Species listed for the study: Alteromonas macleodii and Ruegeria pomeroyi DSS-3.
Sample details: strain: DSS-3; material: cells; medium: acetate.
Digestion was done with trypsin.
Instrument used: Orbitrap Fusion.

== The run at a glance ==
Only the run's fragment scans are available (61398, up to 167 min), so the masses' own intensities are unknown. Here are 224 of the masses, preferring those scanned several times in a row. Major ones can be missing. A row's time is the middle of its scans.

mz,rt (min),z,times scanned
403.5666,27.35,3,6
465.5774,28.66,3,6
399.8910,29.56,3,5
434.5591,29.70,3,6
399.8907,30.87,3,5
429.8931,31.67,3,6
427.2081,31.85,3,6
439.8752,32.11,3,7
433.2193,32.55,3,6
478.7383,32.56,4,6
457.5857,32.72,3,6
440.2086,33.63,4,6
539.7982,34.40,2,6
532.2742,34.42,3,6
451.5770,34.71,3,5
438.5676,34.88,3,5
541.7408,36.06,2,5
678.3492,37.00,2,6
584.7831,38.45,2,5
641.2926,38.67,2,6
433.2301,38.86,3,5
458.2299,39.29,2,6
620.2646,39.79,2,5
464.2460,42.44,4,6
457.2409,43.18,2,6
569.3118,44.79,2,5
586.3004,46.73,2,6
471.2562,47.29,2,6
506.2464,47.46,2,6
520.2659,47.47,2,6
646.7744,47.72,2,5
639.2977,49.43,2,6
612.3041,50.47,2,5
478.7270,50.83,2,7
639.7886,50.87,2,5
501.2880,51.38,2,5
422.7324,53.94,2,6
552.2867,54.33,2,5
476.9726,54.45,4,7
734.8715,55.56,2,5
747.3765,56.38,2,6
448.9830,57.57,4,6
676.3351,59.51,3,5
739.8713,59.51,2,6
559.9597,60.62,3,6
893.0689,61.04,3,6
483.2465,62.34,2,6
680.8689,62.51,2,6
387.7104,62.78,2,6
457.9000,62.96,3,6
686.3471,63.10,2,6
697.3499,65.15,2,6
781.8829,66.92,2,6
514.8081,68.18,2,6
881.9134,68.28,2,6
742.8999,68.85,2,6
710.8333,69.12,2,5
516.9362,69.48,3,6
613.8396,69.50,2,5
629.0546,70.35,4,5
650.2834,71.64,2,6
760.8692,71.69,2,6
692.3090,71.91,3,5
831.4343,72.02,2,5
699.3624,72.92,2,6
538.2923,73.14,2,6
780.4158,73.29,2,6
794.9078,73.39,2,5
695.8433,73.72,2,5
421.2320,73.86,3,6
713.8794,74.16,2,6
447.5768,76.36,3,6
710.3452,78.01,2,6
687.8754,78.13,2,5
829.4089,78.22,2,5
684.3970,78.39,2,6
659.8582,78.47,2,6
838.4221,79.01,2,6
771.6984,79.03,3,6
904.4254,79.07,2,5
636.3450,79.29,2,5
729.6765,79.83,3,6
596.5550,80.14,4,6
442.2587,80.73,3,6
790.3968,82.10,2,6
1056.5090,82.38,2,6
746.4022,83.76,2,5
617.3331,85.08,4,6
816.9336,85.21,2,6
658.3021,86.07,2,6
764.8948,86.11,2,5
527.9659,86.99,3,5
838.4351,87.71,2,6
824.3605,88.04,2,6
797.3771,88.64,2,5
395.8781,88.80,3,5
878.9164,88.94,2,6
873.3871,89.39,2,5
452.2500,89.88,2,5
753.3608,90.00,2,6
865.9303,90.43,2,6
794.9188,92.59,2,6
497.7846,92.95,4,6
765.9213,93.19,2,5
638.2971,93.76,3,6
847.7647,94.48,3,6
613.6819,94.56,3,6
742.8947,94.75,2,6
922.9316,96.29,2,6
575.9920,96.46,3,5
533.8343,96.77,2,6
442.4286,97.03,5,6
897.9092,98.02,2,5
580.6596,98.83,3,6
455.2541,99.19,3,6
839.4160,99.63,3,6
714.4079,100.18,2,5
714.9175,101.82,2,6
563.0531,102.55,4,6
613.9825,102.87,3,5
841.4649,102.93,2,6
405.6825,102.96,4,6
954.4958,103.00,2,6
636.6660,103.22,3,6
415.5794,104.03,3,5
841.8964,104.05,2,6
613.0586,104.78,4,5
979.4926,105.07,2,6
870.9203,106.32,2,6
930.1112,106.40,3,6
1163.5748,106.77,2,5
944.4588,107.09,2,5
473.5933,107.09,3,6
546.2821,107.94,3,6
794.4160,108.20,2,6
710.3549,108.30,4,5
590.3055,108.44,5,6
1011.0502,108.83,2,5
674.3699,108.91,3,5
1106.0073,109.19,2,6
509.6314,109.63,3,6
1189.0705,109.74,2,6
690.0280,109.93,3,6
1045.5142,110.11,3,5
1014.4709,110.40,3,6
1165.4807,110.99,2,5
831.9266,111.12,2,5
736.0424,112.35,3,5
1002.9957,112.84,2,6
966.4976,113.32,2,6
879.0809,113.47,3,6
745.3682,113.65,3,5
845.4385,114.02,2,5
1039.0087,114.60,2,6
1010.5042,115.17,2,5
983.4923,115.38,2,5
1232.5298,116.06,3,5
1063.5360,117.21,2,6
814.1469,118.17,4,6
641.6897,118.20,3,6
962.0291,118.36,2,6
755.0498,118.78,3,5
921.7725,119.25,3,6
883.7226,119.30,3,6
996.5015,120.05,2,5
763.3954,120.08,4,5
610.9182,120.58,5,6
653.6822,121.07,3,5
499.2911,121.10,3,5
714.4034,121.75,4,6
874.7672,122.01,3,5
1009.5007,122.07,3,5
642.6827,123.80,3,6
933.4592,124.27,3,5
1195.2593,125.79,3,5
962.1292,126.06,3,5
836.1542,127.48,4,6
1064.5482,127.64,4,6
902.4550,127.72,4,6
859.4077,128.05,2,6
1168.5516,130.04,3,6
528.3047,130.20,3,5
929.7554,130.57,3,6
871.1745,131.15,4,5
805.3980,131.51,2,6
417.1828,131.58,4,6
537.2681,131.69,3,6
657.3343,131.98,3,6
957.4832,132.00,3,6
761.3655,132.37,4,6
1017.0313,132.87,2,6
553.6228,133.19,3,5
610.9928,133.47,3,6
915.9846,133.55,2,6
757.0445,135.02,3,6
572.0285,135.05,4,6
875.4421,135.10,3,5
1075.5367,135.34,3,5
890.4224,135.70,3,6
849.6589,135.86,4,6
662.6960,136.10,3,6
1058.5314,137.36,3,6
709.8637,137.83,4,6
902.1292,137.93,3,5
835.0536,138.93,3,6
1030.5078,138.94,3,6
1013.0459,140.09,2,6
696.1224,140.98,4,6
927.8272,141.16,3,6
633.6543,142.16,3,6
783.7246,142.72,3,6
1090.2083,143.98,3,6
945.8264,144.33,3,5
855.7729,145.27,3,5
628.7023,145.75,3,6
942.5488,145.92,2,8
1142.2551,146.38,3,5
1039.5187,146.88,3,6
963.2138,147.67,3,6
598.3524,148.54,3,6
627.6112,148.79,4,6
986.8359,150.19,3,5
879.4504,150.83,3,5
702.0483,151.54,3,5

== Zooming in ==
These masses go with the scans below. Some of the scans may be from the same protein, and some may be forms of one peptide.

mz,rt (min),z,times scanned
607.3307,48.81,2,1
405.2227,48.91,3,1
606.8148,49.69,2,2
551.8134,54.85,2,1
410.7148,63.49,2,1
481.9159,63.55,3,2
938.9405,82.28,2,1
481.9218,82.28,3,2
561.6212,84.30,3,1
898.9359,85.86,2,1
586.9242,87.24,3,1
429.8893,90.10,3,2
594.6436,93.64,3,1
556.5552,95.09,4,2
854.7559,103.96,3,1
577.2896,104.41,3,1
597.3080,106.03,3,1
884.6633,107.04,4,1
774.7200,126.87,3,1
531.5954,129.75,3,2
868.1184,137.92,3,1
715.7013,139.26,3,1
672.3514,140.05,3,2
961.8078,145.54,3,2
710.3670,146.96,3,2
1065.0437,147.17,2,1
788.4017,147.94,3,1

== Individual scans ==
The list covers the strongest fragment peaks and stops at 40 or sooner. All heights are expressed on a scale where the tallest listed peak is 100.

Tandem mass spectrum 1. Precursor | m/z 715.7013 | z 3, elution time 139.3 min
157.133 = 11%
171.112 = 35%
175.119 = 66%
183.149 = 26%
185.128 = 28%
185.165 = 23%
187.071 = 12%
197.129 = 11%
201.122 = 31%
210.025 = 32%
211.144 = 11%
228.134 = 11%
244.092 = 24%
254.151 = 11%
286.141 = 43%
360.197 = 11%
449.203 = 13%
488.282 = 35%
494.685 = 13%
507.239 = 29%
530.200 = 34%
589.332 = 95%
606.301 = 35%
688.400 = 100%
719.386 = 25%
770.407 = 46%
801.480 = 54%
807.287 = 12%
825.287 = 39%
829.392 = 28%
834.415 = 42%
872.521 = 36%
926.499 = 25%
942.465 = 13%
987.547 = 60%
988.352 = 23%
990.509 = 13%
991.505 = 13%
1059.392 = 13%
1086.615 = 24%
Candidates, best first:
#1 GLGLGC[+57.0215]AEALAAAGVDLVM[+15.9949]NAR, probability 0.90
Protein: Oxidoreductase, short chain dehydrogenase/reductase family (SPO2692, Q5LQ04)
Peaks accounted for: 171.112 = b2 | 175.119 = y1 | 228.134 = b3 | 360.197 = y3 | 507.239 = y4 | 606.301 = y5 | 719.386 = y6 | 829.392 = b9 | 834.415 = y7 | 926.499 = y9-CH4SO | 942.465 = b10 | 990.509 = y9 | 991.505 = y9 iso1

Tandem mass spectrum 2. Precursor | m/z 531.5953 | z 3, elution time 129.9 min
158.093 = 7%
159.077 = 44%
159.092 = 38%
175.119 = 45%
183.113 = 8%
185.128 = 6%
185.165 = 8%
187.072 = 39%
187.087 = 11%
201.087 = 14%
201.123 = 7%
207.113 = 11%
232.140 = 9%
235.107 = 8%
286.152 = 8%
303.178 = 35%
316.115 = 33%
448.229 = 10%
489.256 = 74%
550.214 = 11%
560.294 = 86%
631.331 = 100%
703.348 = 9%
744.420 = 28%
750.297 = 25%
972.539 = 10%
Candidates, best first:
#1 DAEYAAEVIAAWAGR, probability 0.99
Protein: OsmC-like family protein (SPO2301, Q5LR31)
Peaks accounted for: 158.093 = y1-NH3 | 159.077 = a2 | 159.092 = imm(W) | 175.119 = y1 | 185.128 = int IA | 187.072 = b2 | 201.087 = int AE | 207.113 = int YA-CO | 232.140 = y2 | 235.107 = int YA | 286.152 = y3-NH3 | 303.178 = y3 | 316.115 = b3 | 489.256 = y4 | 550.214 = b5 | 560.294 = y5 | 631.331 = y6 | 744.420 = y7 | 750.297 = b7 | 972.539 = y9

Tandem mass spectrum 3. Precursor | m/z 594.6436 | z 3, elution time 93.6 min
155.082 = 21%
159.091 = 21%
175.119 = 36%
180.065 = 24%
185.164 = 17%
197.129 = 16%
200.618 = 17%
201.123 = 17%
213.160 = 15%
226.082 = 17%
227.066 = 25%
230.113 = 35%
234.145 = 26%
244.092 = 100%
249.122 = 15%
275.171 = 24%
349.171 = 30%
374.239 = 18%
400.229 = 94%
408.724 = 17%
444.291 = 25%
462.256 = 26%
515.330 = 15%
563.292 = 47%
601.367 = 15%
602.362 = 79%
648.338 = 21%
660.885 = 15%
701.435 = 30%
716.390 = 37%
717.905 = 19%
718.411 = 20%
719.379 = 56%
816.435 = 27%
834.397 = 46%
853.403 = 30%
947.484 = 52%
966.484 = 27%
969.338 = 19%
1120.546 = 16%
Candidates, best first:
#1 ATLSDHIDLPGVYPAGR, probability 0.90
Protein: Pseudouridine synthase (SPO2124, Q5LRK3)
Peaks accounted for: 155.082 = b2-H2O | 175.119 = y1 | 200.618 = y4++ | 400.229 = y4 | 408.724 = y8++ | 563.292 = y5 | 719.379 = y7 | 816.435 = y8 | 853.403 = b8 | 966.484 = b9
Probably co-isolated: KAIEAPLRQIAENAGVDGAVVAGK/4 at m/z 595.09, with 275.171 = y3 | 374.239 = y4 | 601.367 = y7 | 716.390 = y8

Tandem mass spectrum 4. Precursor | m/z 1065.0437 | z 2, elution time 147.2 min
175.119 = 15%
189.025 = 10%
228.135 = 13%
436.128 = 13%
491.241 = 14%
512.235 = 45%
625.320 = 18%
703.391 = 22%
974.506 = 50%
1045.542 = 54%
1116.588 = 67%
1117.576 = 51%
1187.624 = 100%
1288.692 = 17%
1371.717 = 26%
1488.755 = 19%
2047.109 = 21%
Against scan 1, this peptide measures about 16.01 Da lighter. Shared peaks include scan 1's b3 and y1. Shifted by that mass: that scan's y4 to 491.241, y6 to 703.391, y9 to 974.506.
Candidates, best first:
#1 GLGLGC[+57.0215]AEALAAAGVDLVMNAR, probability 0.90
Protein: Oxidoreductase, short chain dehydrogenase/reductase family (SPO2692, Q5LQ04)
Peaks accounted for: 175.119 = y1 | 228.135 = b3 | 491.241 = y4 | 703.391 = y6 | 974.506 = y9 | 1045.542 = y10 | 1116.588 = y11 | 1187.624 = y12 | 1371.717 = y14

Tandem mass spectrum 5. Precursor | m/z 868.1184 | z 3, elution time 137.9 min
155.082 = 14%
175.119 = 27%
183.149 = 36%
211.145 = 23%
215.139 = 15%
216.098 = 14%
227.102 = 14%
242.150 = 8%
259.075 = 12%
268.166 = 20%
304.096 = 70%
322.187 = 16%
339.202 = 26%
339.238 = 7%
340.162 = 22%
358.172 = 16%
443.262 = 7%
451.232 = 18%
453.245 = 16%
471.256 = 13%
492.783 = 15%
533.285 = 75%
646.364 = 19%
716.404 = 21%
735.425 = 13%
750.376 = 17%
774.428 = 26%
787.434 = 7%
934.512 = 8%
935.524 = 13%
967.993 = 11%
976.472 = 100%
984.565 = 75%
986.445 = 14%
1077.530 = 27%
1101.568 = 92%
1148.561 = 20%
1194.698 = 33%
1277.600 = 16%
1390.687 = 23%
Candidates, best first: no reliable match
Part of the spectrum fits: AANTILAAGDTLVIEATPEALDEFR/3 at m/z 867.78, with 175.119 = y1 | 322.187 = y2 | 358.172 = b4 | 451.232 = y3 | 471.256 = b5 | 750.376 = y6 | 976.472 = y8 | 1148.561 = y10 | 1277.600 = y11 | 1390.687 = y12

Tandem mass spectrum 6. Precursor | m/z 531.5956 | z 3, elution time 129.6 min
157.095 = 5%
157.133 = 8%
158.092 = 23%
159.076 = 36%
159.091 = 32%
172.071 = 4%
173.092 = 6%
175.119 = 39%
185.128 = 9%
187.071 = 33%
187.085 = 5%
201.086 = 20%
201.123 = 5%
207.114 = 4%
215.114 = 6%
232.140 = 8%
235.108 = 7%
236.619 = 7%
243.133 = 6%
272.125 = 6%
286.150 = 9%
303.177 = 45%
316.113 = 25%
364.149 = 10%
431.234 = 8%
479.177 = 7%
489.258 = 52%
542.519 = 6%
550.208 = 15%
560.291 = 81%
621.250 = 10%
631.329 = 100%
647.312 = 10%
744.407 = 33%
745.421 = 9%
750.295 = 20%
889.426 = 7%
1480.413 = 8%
The same precursor as scan 2 and at about the same time. Shared peaks include that scan's b7, y1, y2, y3, y4, y5, y6 and y7.
Candidates, best first:
#1 DAEYAAEVIAAWAGR, probability 0.99
Protein: OsmC-like family protein (SPO2301, Q5LR31)
Peaks accounted for: 157.133 = int IA-CO | 158.092 = y1-NH3 | 159.076 = a2 | 159.091 = imm(W) | 173.092 = int AE-CO | 175.119 = y1 | 185.128 = int IA | 187.071 = b2 | 201.086 = int AE | 207.114 = int YA-CO | 215.114 = y2-NH3 | 232.140 = y2 | 235.108 = int YA | 236.619 = y4-NH3++ | 272.125 = int AAE | 286.150 = y3-NH3 | 303.177 = y3 | 316.113 = b3 | 364.149 = int AEY | 479.177 = b4 | 489.258 = y4 | 550.208 = b5 | 560.291 = y5 | 621.250 = b6 | 631.329 = y6 | 744.407 = y7 | 750.295 = b7

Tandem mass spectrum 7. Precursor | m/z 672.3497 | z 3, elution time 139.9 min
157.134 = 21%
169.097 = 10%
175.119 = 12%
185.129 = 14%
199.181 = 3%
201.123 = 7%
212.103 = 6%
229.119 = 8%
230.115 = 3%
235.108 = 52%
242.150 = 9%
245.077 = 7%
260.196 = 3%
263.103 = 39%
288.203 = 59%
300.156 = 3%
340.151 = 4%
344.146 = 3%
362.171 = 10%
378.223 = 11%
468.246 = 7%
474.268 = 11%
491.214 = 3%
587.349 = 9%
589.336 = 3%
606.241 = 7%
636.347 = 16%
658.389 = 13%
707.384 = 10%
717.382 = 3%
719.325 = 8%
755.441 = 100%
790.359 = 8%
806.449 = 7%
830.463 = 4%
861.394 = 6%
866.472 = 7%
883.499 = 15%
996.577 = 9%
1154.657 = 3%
Candidates, best first:
#1 DFVEDIAASALQPAIADLR, probability 0.99
Protein: OsmC-like family protein (SPO2301, Q5LR31)
Peaks accounted for: 157.134 = int IA-CO | 169.097 = int PA | 175.119 = y1 | 185.129 = int IA | 201.123 = int VE-CO | 212.103 = int AAS-H2O | 229.119 = int VE | 230.115 = int AAS | 235.108 = a2 | 242.150 = int LQ | 245.077 = int ED | 263.103 = b2 | 288.203 = y2 | 300.156 = int DIA | 344.146 = int VED | 362.171 = b3 | 378.223 = y7++ | 468.246 = int PAIAD | 474.268 = y4 | 491.214 = b4 | 587.349 = y5 | 606.241 = b5 | 658.389 = y6 | 719.325 = b6 | 755.441 = y7 | 790.359 = b7 | 861.394 = b8 | 866.472 = y8-NH3 | 883.499 = y8 | 996.577 = y9 | 1154.657 = y11

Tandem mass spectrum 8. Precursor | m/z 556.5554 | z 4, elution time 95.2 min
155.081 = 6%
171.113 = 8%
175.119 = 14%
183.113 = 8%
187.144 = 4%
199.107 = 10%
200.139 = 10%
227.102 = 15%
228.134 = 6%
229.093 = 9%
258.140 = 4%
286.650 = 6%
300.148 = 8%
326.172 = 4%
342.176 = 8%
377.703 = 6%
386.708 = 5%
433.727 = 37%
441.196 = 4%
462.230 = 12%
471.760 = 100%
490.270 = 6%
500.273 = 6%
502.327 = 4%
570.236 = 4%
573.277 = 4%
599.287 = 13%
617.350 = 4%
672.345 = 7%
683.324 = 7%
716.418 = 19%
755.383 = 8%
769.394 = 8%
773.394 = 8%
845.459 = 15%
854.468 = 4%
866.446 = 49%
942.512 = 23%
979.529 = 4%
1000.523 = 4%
Candidates, best first:
#1 QVAPHGVTINNLLPGIHATDR, probability 0.90
Protein: Oxidoreductase, short chain dehydrogenase/reductase family (SPO2692, Q5LQ04)
Peaks accounted for: 155.081 = int PG | 175.119 = y1 | 200.139 = a2 | 228.134 = b2 | 229.093 = int NN | 258.140 = b5-H2O++ | 286.650 = b6-H2O++ | 300.148 = y5++ | 342.176 = int INN | 386.708 = b8-H2O++ | 433.727 = y8++ | 462.230 = y4 | 490.270 = y9++ | 500.273 = b10-H2O++ | 573.277 = b6-NH3 | 599.287 = y5 | 672.345 = b7-NH3 | 769.394 = y7 | 773.394 = b8-NH3 | 866.446 = y8 | 979.529 = y9 | 1000.523 = b10-NH3
Probably co-isolated: AVPEVDELLK/2 at m/z 556.81, with 171.113 = b2 | 617.350 = y5 | 716.418 = y6 | 845.459 = y7 | 942.512 = y8

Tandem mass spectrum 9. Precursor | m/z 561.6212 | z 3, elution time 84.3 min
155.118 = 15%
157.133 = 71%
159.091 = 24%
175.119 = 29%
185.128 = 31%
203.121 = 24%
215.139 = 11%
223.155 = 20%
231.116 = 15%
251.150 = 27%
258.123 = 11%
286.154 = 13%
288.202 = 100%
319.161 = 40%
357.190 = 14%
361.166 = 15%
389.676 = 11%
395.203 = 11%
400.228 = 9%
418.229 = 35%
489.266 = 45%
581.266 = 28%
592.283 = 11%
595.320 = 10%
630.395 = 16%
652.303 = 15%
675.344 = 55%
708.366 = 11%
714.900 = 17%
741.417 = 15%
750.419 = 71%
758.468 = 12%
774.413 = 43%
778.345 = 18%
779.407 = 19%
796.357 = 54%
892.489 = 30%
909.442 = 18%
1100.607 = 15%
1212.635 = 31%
Candidates, best first: no reliable match

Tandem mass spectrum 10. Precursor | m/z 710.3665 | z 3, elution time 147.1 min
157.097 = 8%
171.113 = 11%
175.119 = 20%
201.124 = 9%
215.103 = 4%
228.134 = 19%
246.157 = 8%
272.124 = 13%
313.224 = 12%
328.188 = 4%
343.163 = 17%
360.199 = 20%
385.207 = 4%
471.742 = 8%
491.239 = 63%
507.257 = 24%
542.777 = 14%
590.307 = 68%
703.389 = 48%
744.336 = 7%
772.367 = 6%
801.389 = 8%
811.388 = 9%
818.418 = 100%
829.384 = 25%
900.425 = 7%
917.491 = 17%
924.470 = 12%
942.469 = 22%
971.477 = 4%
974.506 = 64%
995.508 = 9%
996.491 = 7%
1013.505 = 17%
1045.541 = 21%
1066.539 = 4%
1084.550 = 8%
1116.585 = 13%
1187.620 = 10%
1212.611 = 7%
Same neutral mass as scan 4, in a different charge state and at about the same time. Shared peaks include that scan's b3, y1, y4, y6, y9, y10, y11 and y12.
Candidates, best first:
#1 GLGLGC[+57.0215]AEALAAAGVDLVMNAR, probability 0.99
Protein: Oxidoreductase, short chain dehydrogenase/reductase family (SPO2692, Q5LQ04)
Peaks accounted for: 157.097 = int GV | 171.113 = b2 | 175.119 = y1 | 215.103 = int VD | 228.134 = b3 | 246.157 = y2 | 272.124 = int AEA | 328.188 = int VDL | 343.163 = int AGVD | 360.199 = y3 | 385.207 = int AEAL | 491.239 = y4 | 590.307 = y5 | 703.389 = y6 | 801.389 = y7-NH3 | 818.418 = y7 | 829.384 = b9 | 917.491 = y8 | 924.470 = b10-H2O | 942.469 = b10 | 971.477 = y20-NH3++ | 974.506 = y9 | 995.508 = b11-H2O | 1013.505 = b11 | 1045.541 = y10 | 1066.539 = b12-H2O | 1084.550 = b12 | 1116.585 = y11 | 1187.620 = y12 | 1212.611 = b14

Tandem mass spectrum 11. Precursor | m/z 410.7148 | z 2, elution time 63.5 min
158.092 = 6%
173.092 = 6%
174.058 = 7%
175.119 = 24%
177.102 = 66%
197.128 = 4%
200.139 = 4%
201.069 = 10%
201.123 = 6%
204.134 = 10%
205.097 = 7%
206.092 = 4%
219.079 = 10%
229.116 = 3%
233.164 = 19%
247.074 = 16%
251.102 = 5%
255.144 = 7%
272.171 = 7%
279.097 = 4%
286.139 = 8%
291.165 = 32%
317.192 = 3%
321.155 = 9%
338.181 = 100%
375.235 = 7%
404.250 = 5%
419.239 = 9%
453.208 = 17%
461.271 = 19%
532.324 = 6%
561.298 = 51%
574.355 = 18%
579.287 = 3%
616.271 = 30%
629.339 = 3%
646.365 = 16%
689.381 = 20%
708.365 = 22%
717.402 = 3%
Candidates, best first:
#1 MDLGISGK, probability 0.99
Protein: Oxidoreductase, short chain dehydrogenase/reductase family (SPO2692, Q5LQ04)
Peaks accounted for: 204.134 = y2 | 219.079 = a2 | 247.074 = b2 | 286.139 = int DLG | 291.165 = y3 | 404.250 = y4 | 461.271 = y5 | 574.355 = y6 | 689.381 = y7
Probably co-isolated: TANIFPR/2 at m/z 409.73, with 173.092 = b2 | 175.119 = y1 | 272.171 = y2 | 419.239 = y3 | 532.324 = y4 | 646.365 = y5 | 717.402 = y6

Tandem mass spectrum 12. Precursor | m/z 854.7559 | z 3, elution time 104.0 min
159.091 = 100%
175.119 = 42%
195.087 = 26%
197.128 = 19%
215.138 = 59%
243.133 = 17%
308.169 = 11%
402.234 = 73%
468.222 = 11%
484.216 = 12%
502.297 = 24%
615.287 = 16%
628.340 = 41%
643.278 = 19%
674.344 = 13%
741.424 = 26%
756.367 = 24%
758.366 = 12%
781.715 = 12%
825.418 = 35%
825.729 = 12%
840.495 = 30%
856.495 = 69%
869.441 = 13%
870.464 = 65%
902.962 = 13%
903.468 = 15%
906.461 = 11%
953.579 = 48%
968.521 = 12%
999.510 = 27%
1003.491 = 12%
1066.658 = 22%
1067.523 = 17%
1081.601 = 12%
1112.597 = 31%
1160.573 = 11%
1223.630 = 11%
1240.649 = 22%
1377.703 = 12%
Candidates, best first:
#1 EIWGSGQGVGDVHQIEPVGDLVDR, probability 0.90
Protein: Uncharacterized protein (SPO1964, Q5LS06)
Peaks accounted for: 159.091 = imm(W) | 175.119 = y1 | 197.128 = int PV | 215.138 = a2 | 243.133 = b2 | 468.222 = b4-H2O | 502.297 = y4 | 674.344 = y6 | 870.464 = y8 | 902.962 = y17++ | 903.468 = y17++ iso1 | 999.510 = y9 | 1067.523 = y21++ | 1112.597 = y10 | 1160.573 = y22++ | 1223.630 = y11-NH3 | 1240.649 = y11 | 1377.703 = y12

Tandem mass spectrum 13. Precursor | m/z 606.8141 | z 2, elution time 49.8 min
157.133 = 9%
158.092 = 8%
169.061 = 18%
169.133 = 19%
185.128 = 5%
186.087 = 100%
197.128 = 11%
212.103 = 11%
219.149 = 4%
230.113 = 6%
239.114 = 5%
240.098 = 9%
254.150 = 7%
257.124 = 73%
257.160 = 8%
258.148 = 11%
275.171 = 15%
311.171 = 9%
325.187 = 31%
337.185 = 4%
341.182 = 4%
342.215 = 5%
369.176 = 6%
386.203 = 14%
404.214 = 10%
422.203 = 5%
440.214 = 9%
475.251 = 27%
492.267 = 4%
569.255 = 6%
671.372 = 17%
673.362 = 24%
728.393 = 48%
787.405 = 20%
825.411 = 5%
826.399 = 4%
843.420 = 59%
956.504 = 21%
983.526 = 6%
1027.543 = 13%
Candidates, best first:
#1 ANALDGPVAEQK, probability 0.99
Protein: Oxidoreductase, short chain dehydrogenase/reductase family (SPO2692, Q5LQ04)
Peaks accounted for: 157.133 = int AL-CO | 158.092 = a2 | 169.061 = b2-NH3 | 169.133 = int PV-CO | 185.128 = int AL | 186.087 = b2 | 197.128 = int PV | 239.114 = b3-H2O | 240.098 = b3-NH3 | 254.150 = int GPV | 257.124 = b3 | 257.160 = y2-H2O | 258.148 = y2-NH3 | 275.171 = y2 | 325.187 = int GPVA | 369.176 = int DGPV | 386.203 = y3-H2O | 404.214 = y3 | 475.251 = y4 | 671.372 = y6 | 728.393 = y7 | 825.411 = y8-H2O | 826.399 = y8-NH3 | 843.420 = y8 | 956.504 = y9 | 1027.543 = y10

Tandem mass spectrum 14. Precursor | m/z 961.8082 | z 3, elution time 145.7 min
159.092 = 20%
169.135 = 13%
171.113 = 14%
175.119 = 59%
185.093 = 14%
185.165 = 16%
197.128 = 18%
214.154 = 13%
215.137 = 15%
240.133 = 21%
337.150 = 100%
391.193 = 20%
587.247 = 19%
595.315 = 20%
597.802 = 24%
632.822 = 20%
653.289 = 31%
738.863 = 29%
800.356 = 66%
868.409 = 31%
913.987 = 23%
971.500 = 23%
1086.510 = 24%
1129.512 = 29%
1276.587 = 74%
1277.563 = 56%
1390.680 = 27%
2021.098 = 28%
Candidates, best first: none found
Part of the spectrum fits: VMRPGEPPTVEAASALFDTLFFDSER/3 at m/z 961.47, with 175.119 = y1 | 391.193 = y3 | 653.289 = y5 | 800.356 = y6 | 1129.512 = y9 | 1276.587 = y10

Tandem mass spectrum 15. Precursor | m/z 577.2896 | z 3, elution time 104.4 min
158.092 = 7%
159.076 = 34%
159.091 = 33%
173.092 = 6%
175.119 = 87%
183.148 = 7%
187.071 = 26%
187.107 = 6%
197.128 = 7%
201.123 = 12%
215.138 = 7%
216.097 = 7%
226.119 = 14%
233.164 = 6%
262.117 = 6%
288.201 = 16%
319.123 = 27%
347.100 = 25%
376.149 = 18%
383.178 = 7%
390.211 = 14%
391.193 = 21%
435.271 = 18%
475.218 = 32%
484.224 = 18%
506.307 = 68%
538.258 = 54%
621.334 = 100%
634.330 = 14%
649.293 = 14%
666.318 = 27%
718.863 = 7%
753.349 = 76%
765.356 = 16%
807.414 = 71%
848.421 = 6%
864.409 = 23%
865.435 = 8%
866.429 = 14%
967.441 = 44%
Candidates, best first:
#1 FNKPYDVLSQFTDR, probability 0.99
Protein: Pseudouridine synthase (SPO2124, Q5LRK3)
Peaks accounted for: 158.092 = y1-NH3 | 175.119 = y1 | 262.117 = b2 | 376.149 = int PYD | 383.178 = b6++ | 390.211 = b3 | 391.193 = y3 | 475.218 = int PYDV | 538.258 = y4 | 649.293 = y5-NH3 | 666.318 = y5 | 753.349 = y6 | 765.356 = b6 | 848.421 = y7-H2O | 864.409 = b7 | 866.429 = y7
Probably co-isolated: GEC[+57.0215]WDAFLR/2 at m/z 577.26, with 187.071 = b2 | 288.201 = y2 | 347.100 = b3 | 435.271 = y3 | 506.307 = y4 | 621.334 = y5 | 807.414 = y6 | 967.441 = y7

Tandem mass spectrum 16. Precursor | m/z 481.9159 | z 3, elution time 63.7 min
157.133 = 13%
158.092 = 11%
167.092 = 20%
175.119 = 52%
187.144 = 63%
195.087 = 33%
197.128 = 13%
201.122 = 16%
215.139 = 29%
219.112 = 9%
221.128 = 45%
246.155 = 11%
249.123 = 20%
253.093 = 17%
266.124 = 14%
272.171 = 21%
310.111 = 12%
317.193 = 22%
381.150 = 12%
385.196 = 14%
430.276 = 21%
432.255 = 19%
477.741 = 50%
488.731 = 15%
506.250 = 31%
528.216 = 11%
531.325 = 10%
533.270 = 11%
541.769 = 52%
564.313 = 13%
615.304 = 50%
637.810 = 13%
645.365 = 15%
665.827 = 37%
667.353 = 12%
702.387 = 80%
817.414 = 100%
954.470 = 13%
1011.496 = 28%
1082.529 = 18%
Candidates, best first:
#1 ITFAGHDGSQLAAR, probability 0.99
Protein: OsmC-like family protein (SPO2301, Q5LR31)
Peaks accounted for: 158.092 = y1-NH3 | 167.092 = int GH-CO | 175.119 = y1 | 187.144 = a2 | 195.087 = int GH | 197.128 = b2-H2O | 215.139 = b2 | 219.112 = int FA | 221.128 = int TF-CO | 246.155 = y2 | 249.123 = int TF | 253.093 = int HD | 266.124 = int AGH | 310.111 = int GHD | 317.193 = y3 | 381.150 = int AGHD | 430.276 = y4 | 477.741 = y9++ | 506.250 = y10++ | 541.769 = y11++ | 615.304 = y12++ | 645.365 = y6 | 665.827 = y13++ | 702.387 = y7 | 817.414 = y8 | 954.470 = y9 | 1011.496 = y10 | 1082.529 = y11

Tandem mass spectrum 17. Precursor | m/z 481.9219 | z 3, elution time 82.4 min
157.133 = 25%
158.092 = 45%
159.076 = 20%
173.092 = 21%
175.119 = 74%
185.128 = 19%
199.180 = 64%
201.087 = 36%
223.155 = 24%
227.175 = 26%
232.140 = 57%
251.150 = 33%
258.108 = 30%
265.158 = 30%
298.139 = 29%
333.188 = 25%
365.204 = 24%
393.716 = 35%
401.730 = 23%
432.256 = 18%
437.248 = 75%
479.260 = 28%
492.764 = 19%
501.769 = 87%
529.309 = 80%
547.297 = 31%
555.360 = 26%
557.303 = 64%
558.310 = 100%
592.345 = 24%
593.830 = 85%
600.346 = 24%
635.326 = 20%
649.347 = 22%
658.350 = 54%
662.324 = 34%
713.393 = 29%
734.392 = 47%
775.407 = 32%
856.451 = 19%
Candidates, best first:
#1 GAEALEAAAESIRR, probability 0.99
Protein: Oxidoreductase, short chain dehydrogenase/reductase family (SPO2692, Q5LQ04)
Peaks accounted for: 157.133 = int AL-CO | 158.092 = y1-NH3 | 173.092 = int AE-CO | 175.119 = y1 | 185.128 = int AL | 201.087 = int AE | 258.108 = b3 | 401.730 = y7++ | 437.248 = y8++ | 492.764 = y9-H2O++ | 501.769 = y9++ | 558.310 = y10++ | 593.830 = y11++ | 635.326 = b13++ | 649.347 = y12-H2O++ | 658.350 = y12++
Probably co-isolated: DAPEAMMVAPVTGR/3 at m/z 482.24, with 232.140 = y2 | 333.188 = y3 | 432.256 = y4 | 529.309 = y5 | 600.346 = y6

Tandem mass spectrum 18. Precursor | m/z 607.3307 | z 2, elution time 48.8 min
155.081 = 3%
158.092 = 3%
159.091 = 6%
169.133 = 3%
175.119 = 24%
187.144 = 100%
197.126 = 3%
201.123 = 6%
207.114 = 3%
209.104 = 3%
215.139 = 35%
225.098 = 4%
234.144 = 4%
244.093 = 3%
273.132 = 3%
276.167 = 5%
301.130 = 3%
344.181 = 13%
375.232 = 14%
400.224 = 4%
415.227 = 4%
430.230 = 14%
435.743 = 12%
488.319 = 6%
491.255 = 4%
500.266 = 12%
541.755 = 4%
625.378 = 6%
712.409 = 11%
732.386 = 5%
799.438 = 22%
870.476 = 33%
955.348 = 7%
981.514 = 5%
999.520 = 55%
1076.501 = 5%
Candidates, best first:
#1 TLEASSHIVTR, probability 0.99
Protein: OsmC-like family protein (SPO2301, Q5LR31)
Peaks accounted for: 158.092 = y1-NH3 | 175.119 = y1 | 187.144 = a2 | 197.126 = b2-H2O | 201.123 = int VT | 215.139 = b2 | 225.098 = int SH | 276.167 = y2 | 344.181 = b3 | 375.232 = y3 | 400.224 = y7++ | 435.743 = y8++ | 488.319 = y4 | 491.255 = y9-H2O++ | 500.266 = y9++ | 625.378 = y5 | 712.409 = y6 | 799.438 = y7 | 870.476 = y8 | 981.514 = y9-H2O | 999.520 = y9

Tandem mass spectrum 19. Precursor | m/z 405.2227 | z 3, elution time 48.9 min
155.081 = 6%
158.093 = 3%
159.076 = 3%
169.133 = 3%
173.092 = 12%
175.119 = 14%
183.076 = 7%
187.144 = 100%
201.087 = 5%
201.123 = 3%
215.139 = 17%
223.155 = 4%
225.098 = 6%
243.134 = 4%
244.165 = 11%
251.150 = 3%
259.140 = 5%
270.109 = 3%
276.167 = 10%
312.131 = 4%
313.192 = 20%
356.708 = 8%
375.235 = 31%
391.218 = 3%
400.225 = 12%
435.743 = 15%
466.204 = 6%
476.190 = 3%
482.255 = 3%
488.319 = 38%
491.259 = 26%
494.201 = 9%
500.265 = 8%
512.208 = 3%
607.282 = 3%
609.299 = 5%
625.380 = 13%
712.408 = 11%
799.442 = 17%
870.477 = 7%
Same neutral mass as scan 18, in a different charge state and at about the same time. The peaks in common include that scan's y4, y5, y6, y7, y7++, y8, y8++ and y9++.
Candidates, best first:
#1 TLEASSHIVTR, probability 0.99
Protein: OsmC-like family protein (SPO2301, Q5LR31)
Peaks accounted for: 158.093 = y1-NH3 | 159.076 = int AS | 173.092 = int EA-CO | 175.119 = y1 | 183.076 = int EA-H2O | 187.144 = a2 | 201.087 = int EA | 201.123 = int VT | 215.139 = b2 | 223.155 = int HI-CO | 225.098 = int SH | 243.134 = int LE | 251.150 = int HI | 259.140 = y2-NH3 | 276.167 = y2 | 312.131 = int SSH | 313.192 = y5++ | 356.708 = y6++ | 375.235 = y3 | 391.218 = y7-H2O++ | 400.225 = y7++ | 435.743 = y8++ | 488.319 = y4 | 491.259 = y9-H2O++ | 500.265 = y9++ | 625.380 = y5 | 712.408 = y6 | 799.442 = y7 | 870.477 = y8

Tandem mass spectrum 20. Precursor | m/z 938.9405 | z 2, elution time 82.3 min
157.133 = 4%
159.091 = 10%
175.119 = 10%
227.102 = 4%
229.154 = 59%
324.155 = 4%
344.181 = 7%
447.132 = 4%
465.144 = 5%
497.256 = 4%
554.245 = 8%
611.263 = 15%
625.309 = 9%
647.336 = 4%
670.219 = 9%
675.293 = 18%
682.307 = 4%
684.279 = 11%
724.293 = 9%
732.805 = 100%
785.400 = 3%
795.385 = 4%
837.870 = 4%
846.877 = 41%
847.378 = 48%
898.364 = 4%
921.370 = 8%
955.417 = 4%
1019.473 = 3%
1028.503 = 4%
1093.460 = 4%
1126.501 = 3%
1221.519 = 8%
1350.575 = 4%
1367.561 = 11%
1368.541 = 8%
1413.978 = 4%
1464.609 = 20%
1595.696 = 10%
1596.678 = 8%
Candidates, best first:
#1 LAPPETEQIC[+57.0215]HEQDPL, probability 0.90
Protein: Transcriptional regulator, MarR family (SPOA0170, Q5LL57)
Peaks accounted for: 157.133 = a2 | 229.154 = y2 | 324.155 = int PPE | 344.181 = y3 | 554.245 = int PPETE | 682.307 = int PPETEQ | 837.870 = y14-H2O++ | 846.877 = y14++ | 847.378 = y14++ iso1 | 898.364 = y7 | 1595.696 = y13

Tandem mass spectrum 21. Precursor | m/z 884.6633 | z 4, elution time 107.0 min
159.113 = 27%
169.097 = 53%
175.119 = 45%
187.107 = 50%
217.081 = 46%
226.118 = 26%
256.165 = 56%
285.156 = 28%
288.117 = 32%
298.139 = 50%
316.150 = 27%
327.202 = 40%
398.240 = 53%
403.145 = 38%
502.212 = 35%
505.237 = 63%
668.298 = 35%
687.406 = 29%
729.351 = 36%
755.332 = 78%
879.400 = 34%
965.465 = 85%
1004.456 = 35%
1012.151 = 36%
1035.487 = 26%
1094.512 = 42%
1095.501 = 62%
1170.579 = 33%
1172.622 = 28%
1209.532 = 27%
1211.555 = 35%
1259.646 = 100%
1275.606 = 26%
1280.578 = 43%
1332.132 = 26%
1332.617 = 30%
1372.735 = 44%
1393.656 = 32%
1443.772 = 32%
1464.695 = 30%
Candidates, best first:
#1 VSEADPAGFLQDVQAGPDHHALADEPLSYGGTDR, probability 0.90
Protein: OsmC-like family protein (SPO2301, Q5LR31)
Peaks accounted for: 159.113 = a2 | 169.097 = b2-H2O | 175.119 = y1 | 187.107 = b2 | 217.081 = int SE | 226.118 = int PAG | 256.165 = int ALA | 288.117 = int SEA | 298.139 = b3-H2O | 316.150 = b3 | 403.145 = int SEAD | 502.212 = b5 | 505.237 = y5 | 668.298 = y6 | 755.332 = y7 | 965.465 = y9 | 1004.456 = y19++ | 1012.151 = y29+++ | 1094.512 = y10 | 1095.501 = y21-NH3++ | 1209.532 = y11 | 1280.578 = y12 | 1393.656 = y13 | 1464.695 = y14

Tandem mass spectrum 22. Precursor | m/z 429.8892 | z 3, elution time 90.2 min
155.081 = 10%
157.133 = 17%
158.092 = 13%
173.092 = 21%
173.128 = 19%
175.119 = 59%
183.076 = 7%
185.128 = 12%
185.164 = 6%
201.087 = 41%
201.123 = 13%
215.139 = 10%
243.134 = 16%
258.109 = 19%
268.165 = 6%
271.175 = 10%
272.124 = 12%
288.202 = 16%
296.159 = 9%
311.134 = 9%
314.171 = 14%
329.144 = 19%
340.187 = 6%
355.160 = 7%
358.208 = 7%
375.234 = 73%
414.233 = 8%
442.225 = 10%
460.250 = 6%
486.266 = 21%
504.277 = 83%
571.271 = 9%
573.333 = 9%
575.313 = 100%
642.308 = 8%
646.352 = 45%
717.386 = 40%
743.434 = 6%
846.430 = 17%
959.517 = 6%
Candidates, best first:
#1 GAEALEAAAESIR, probability 0.99
Protein: Oxidoreductase, short chain dehydrogenase/reductase family (SPO2692, Q5LQ04)
Peaks accounted for: 157.133 = int AL-CO | 158.092 = y1-NH3 | 173.092 = int AE-CO | 173.128 = int SI-CO | 175.119 = y1 | 183.076 = int AE-H2O | 185.128 = int AL | 201.087 = int AE | 201.123 = int SI | 215.139 = int LE-CO | 243.134 = int LE | 258.109 = b3 | 271.175 = y2-NH3 | 272.124 = int AEA | 288.202 = y2 | 296.159 = int EAL-H2O | 311.134 = b4-H2O | 314.171 = int EAL | 329.144 = b4 | 358.208 = y3-NH3 | 375.234 = y3 | 414.233 = a5 | 442.225 = b5 | 486.266 = y4-H2O | 504.277 = y4 | 571.271 = b6 | 575.313 = y5 | 642.308 = b7 | 646.352 = y6 | 717.386 = y7 | 846.430 = y8 | 959.517 = y9

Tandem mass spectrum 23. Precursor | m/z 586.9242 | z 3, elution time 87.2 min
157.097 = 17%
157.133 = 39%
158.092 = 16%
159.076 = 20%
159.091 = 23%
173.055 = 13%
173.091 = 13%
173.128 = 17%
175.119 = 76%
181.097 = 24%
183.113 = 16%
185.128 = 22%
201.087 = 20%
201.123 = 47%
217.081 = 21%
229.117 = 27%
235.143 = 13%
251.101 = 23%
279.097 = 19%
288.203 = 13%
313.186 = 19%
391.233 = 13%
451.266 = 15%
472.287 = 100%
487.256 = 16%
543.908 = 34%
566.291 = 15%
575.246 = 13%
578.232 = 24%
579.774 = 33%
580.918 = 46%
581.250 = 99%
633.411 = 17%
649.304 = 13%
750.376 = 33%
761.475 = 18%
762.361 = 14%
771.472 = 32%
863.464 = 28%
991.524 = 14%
Candidates, best first: no reliable match

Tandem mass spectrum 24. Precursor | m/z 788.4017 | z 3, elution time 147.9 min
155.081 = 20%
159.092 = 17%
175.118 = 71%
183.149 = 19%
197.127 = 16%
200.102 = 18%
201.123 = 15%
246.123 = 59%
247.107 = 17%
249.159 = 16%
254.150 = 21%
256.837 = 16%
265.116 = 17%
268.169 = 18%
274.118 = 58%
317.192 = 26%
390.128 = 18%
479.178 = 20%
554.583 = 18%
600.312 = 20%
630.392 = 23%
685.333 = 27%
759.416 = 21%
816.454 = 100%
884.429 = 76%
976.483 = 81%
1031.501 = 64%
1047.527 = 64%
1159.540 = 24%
Candidates, best first:
#1 SWFDGPLALSGAIAC[+57.0215]GESLLAAR with an M+1 precursor, probability 0.90
Protein: Uncharacterized protein (SPO1964, Q5LS06)
Peaks accounted for: 155.081 = int GP | 159.092 = imm(W) | 175.118 = y1 | 201.123 = int LS | 246.123 = a2 | 274.118 = b2 | 317.192 = y3 | 630.392 = y6 | 816.454 = y8 | 976.483 = y9 | 1047.527 = y10

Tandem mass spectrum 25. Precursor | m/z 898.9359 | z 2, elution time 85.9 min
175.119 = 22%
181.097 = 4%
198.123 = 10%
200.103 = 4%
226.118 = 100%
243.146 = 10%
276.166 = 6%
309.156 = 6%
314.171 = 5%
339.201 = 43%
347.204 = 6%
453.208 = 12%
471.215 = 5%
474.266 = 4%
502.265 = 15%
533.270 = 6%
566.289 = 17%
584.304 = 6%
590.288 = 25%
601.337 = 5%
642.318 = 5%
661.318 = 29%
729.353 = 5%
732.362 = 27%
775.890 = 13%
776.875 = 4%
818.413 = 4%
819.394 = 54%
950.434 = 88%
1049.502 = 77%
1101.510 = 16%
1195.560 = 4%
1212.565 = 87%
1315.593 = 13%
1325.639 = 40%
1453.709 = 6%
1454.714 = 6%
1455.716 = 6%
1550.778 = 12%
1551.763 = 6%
Candidates, best first: no confident match
Part of the spectrum fits: SGTPQLYVMSAAGGEATR/2 at m/z 898.43, with 175.119 = y1 | 276.166 = y2 | 347.204 = y3 | 533.270 = y5 | 584.304 = b6 | 590.288 = y6 | 732.362 = y8 | 819.394 = y9 | 950.434 = y10 | 1049.502 = y11 | 1212.565 = y12 | 1453.709 = y14

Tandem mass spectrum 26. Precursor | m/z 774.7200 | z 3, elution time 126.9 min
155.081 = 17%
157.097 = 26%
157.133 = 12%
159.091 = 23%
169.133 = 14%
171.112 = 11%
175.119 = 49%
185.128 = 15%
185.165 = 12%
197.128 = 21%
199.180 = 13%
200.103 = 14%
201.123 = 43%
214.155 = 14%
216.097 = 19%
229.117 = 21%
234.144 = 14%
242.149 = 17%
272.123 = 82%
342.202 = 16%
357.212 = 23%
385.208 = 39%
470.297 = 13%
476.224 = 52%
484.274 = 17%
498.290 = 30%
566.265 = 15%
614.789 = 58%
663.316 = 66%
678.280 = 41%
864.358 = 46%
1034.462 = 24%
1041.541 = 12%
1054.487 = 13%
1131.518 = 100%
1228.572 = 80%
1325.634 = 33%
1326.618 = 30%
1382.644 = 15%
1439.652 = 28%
Candidates, best first:
#1 GVDILVTNAGGPPPGLWSDWDR, probability 0.99
Protein: Oxidoreductase, short chain dehydrogenase/reductase family (SPO2692, Q5LQ04)
Peaks accounted for: 155.081 = int GP | 157.097 = b2 | 159.091 = imm(W) | 171.112 = int GL | 175.119 = y1 | 201.123 = int VT | 216.097 = int TN | 229.117 = int DI | 272.123 = b3 | 342.202 = int DIL | 357.212 = a4 | 385.208 = b4 | 470.297 = a5 | 476.224 = y3 | 498.290 = b5 | 566.265 = y9++ | 614.789 = y10++ | 663.316 = y11++ | 678.280 = y5 | 864.358 = y6 | 1034.462 = y8 | 1131.518 = y9 | 1228.572 = y10 | 1325.634 = y11 | 1382.644 = y12

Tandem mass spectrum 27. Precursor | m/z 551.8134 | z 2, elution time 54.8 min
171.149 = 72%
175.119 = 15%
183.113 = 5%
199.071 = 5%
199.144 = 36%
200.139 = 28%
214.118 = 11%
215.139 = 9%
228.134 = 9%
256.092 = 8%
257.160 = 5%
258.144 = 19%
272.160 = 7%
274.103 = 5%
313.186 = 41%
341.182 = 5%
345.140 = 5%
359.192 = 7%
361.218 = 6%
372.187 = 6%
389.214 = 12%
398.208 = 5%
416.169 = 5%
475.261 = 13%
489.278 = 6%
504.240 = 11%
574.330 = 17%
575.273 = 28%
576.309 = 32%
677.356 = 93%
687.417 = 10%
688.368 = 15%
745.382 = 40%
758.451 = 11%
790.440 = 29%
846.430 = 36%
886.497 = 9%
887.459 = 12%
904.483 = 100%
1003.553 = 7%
Candidates, best first:
#1 VVNITSQSVR, probability 0.99
Protein: Oxidoreductase, short chain dehydrogenase/reductase family (SPO2692, Q5LQ04)
Peaks accounted for: 171.149 = a2 | 175.119 = y1 | 199.144 = b2 | 200.139 = int NI-CO | 214.118 = int VN | 215.139 = int IT | 228.134 = int NI | 257.160 = y2-NH3 | 313.186 = b3 | 361.218 = y3 | 489.278 = y4 | 576.309 = y5 | 677.356 = y6 | 790.440 = y7 | 887.459 = y8-NH3 | 904.483 = y8 | 1003.553 = y9
Probably co-isolated: SGLTGLADNQK/2 at m/z 552.29, with 258.144 = b3 | 359.192 = b4 | 389.214 = y3 | 504.240 = y4 | 575.273 = y5 | 745.382 = y7 | 846.430 = y8

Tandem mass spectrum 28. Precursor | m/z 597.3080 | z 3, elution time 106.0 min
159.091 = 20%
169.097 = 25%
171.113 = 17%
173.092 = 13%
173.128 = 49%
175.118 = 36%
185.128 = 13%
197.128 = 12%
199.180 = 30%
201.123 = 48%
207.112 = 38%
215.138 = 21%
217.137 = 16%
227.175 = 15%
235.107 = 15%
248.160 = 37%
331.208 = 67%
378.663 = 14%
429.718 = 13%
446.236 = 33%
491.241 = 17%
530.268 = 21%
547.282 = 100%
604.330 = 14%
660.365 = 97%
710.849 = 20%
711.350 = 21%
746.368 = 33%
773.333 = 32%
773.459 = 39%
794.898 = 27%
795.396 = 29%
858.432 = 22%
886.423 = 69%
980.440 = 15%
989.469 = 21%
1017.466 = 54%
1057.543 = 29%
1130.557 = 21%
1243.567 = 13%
Candidates, best first:
#1 LDRDSEGLMLLTDVGR, probability 0.99
Protein: Pseudouridine synthase (SPO2124, Q5LRK3)
Peaks accounted for: 171.113 = int GL | 175.118 = y1 | 197.128 = int LT-H2O | 199.180 = int LL-CO | 201.123 = a2 | 215.138 = int LT | 227.175 = int LL | 331.208 = y3 | 378.663 = b7-NH3++ | 446.236 = y4 | 547.282 = y5 | 660.365 = y6 | 773.333 = b7 | 858.432 = a8 | 886.423 = b8 | 989.469 = a9 | 1017.466 = b9 | 1130.557 = b10

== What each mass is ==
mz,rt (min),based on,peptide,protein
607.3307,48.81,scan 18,TLEASSHIVTR,OsmC-like family protein (Q5LR31)
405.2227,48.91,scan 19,TLEASSHIVTR,OsmC-like family protein (Q5LR31)
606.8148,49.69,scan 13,ANALDGPVAEQK,"Oxidoreductase, short chain dehydrogenase/reductase family (Q5LQ04)"
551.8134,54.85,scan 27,VVNITSQSVR,"Oxidoreductase, short chain dehydrogenase/reductase family (Q5LQ04)"
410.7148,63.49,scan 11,MDLGISGK,"Oxidoreductase, short chain dehydrogenase/reductase family (Q5LQ04)"
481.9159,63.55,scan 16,ITFAGHDGSQLAAR,OsmC-like family protein (Q5LR31)
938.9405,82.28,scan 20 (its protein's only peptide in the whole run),LAPPETEQIC[+57.0215]HEQDPL,"Transcriptional regulator, MarR family (Q5LL57) (rests on one peptide)"
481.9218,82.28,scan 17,GAEALEAAAESIRR,"Oxidoreductase, short chain dehydrogenase/reductase family (Q5LQ04)"
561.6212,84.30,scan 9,not assigned,-
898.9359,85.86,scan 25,not assigned,-
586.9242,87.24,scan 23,not assigned,-
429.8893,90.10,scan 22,GAEALEAAAESIR,"Oxidoreductase, short chain dehydrogenase/reductase family (Q5LQ04)"
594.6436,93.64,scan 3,ATLSDHIDLPGVYPAGR,Pseudouridine synthase (Q5LRK3)
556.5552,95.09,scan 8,QVAPHGVTINNLLPGIHATDR,"Oxidoreductase, short chain dehydrogenase/reductase family (Q5LQ04)"
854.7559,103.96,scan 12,EIWGSGQGVGDVHQIEPVGDLVDR,Uncharacterized protein (Q5LS06)
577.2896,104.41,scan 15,FNKPYDVLSQFTDR,Pseudouridine synthase (Q5LRK3)
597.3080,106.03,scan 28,LDRDSEGLMLLTDVGR,Pseudouridine synthase (Q5LRK3)
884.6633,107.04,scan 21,VSEADPAGFLQDVQAGPDHHALADEPLSYGGTDR,OsmC-like family protein (Q5LR31)
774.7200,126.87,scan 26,GVDILVTNAGGPPPGLWSDWDR,"Oxidoreductase, short chain dehydrogenase/reductase family (Q5LQ04)"
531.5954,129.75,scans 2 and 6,DAEYAAEVIAAWAGR,OsmC-like family protein (Q5LR31)
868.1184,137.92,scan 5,not assigned,-
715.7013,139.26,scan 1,GLGLGC[+57.0215]AEALAAAGVDLVM[+15.9949]NAR,"Oxidoreductase, short chain dehydrogenase/reductase family (Q5LQ04)"
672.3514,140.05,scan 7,DFVEDIAASALQPAIADLR,OsmC-like family protein (Q5LR31)
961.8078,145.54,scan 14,not assigned,-
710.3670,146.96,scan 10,GLGLGC[+57.0215]AEALAAAGVDLVMNAR,"Oxidoreductase, short chain dehydrogenase/reductase family (Q5LQ04)"
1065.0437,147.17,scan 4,GLGLGC[+57.0215]AEALAAAGVDLVMNAR,"Oxidoreductase, short chain dehydrogenase/reductase family (Q5LQ04)"
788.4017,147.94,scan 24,SWFDGPLALSGAIAC[+57.0215]GESLLAAR with an M+1 precursor,Uncharacterized protein (Q5LS06)

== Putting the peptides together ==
- Scans 1, 4, 8, 10, 11, 13, 17, 22, 26 and 27: 8 peptides of Oxidoreductase, short chain dehydrogenase/reductase family (SPO2692, Q5LQ04). These scans cover residues 1-8, 18-53, 81-102, 135-144 and 170-202 of its 259 residues.
- Scans 2, 6, 7, 16, 18, 19 and 21: 5 peptides of OsmC-like family protein (SPO2301, Q5LR31). These scans cover residues 6-19, 170-188, 235-249, 269-302 and 391-401 of its 406 residues.
- Scans 3, 15 and 28: 3 peptides of Pseudouridine synthase (SPO2124, Q5LRK3). These scans cover residues 7-20 and 28-60 of its 200 residues.
- Scans 12 and 24: 2 peptides of Uncharacterized protein (SPO1964, Q5LS06). These scans cover residues 183-205 and 292-315 of its 333 residues.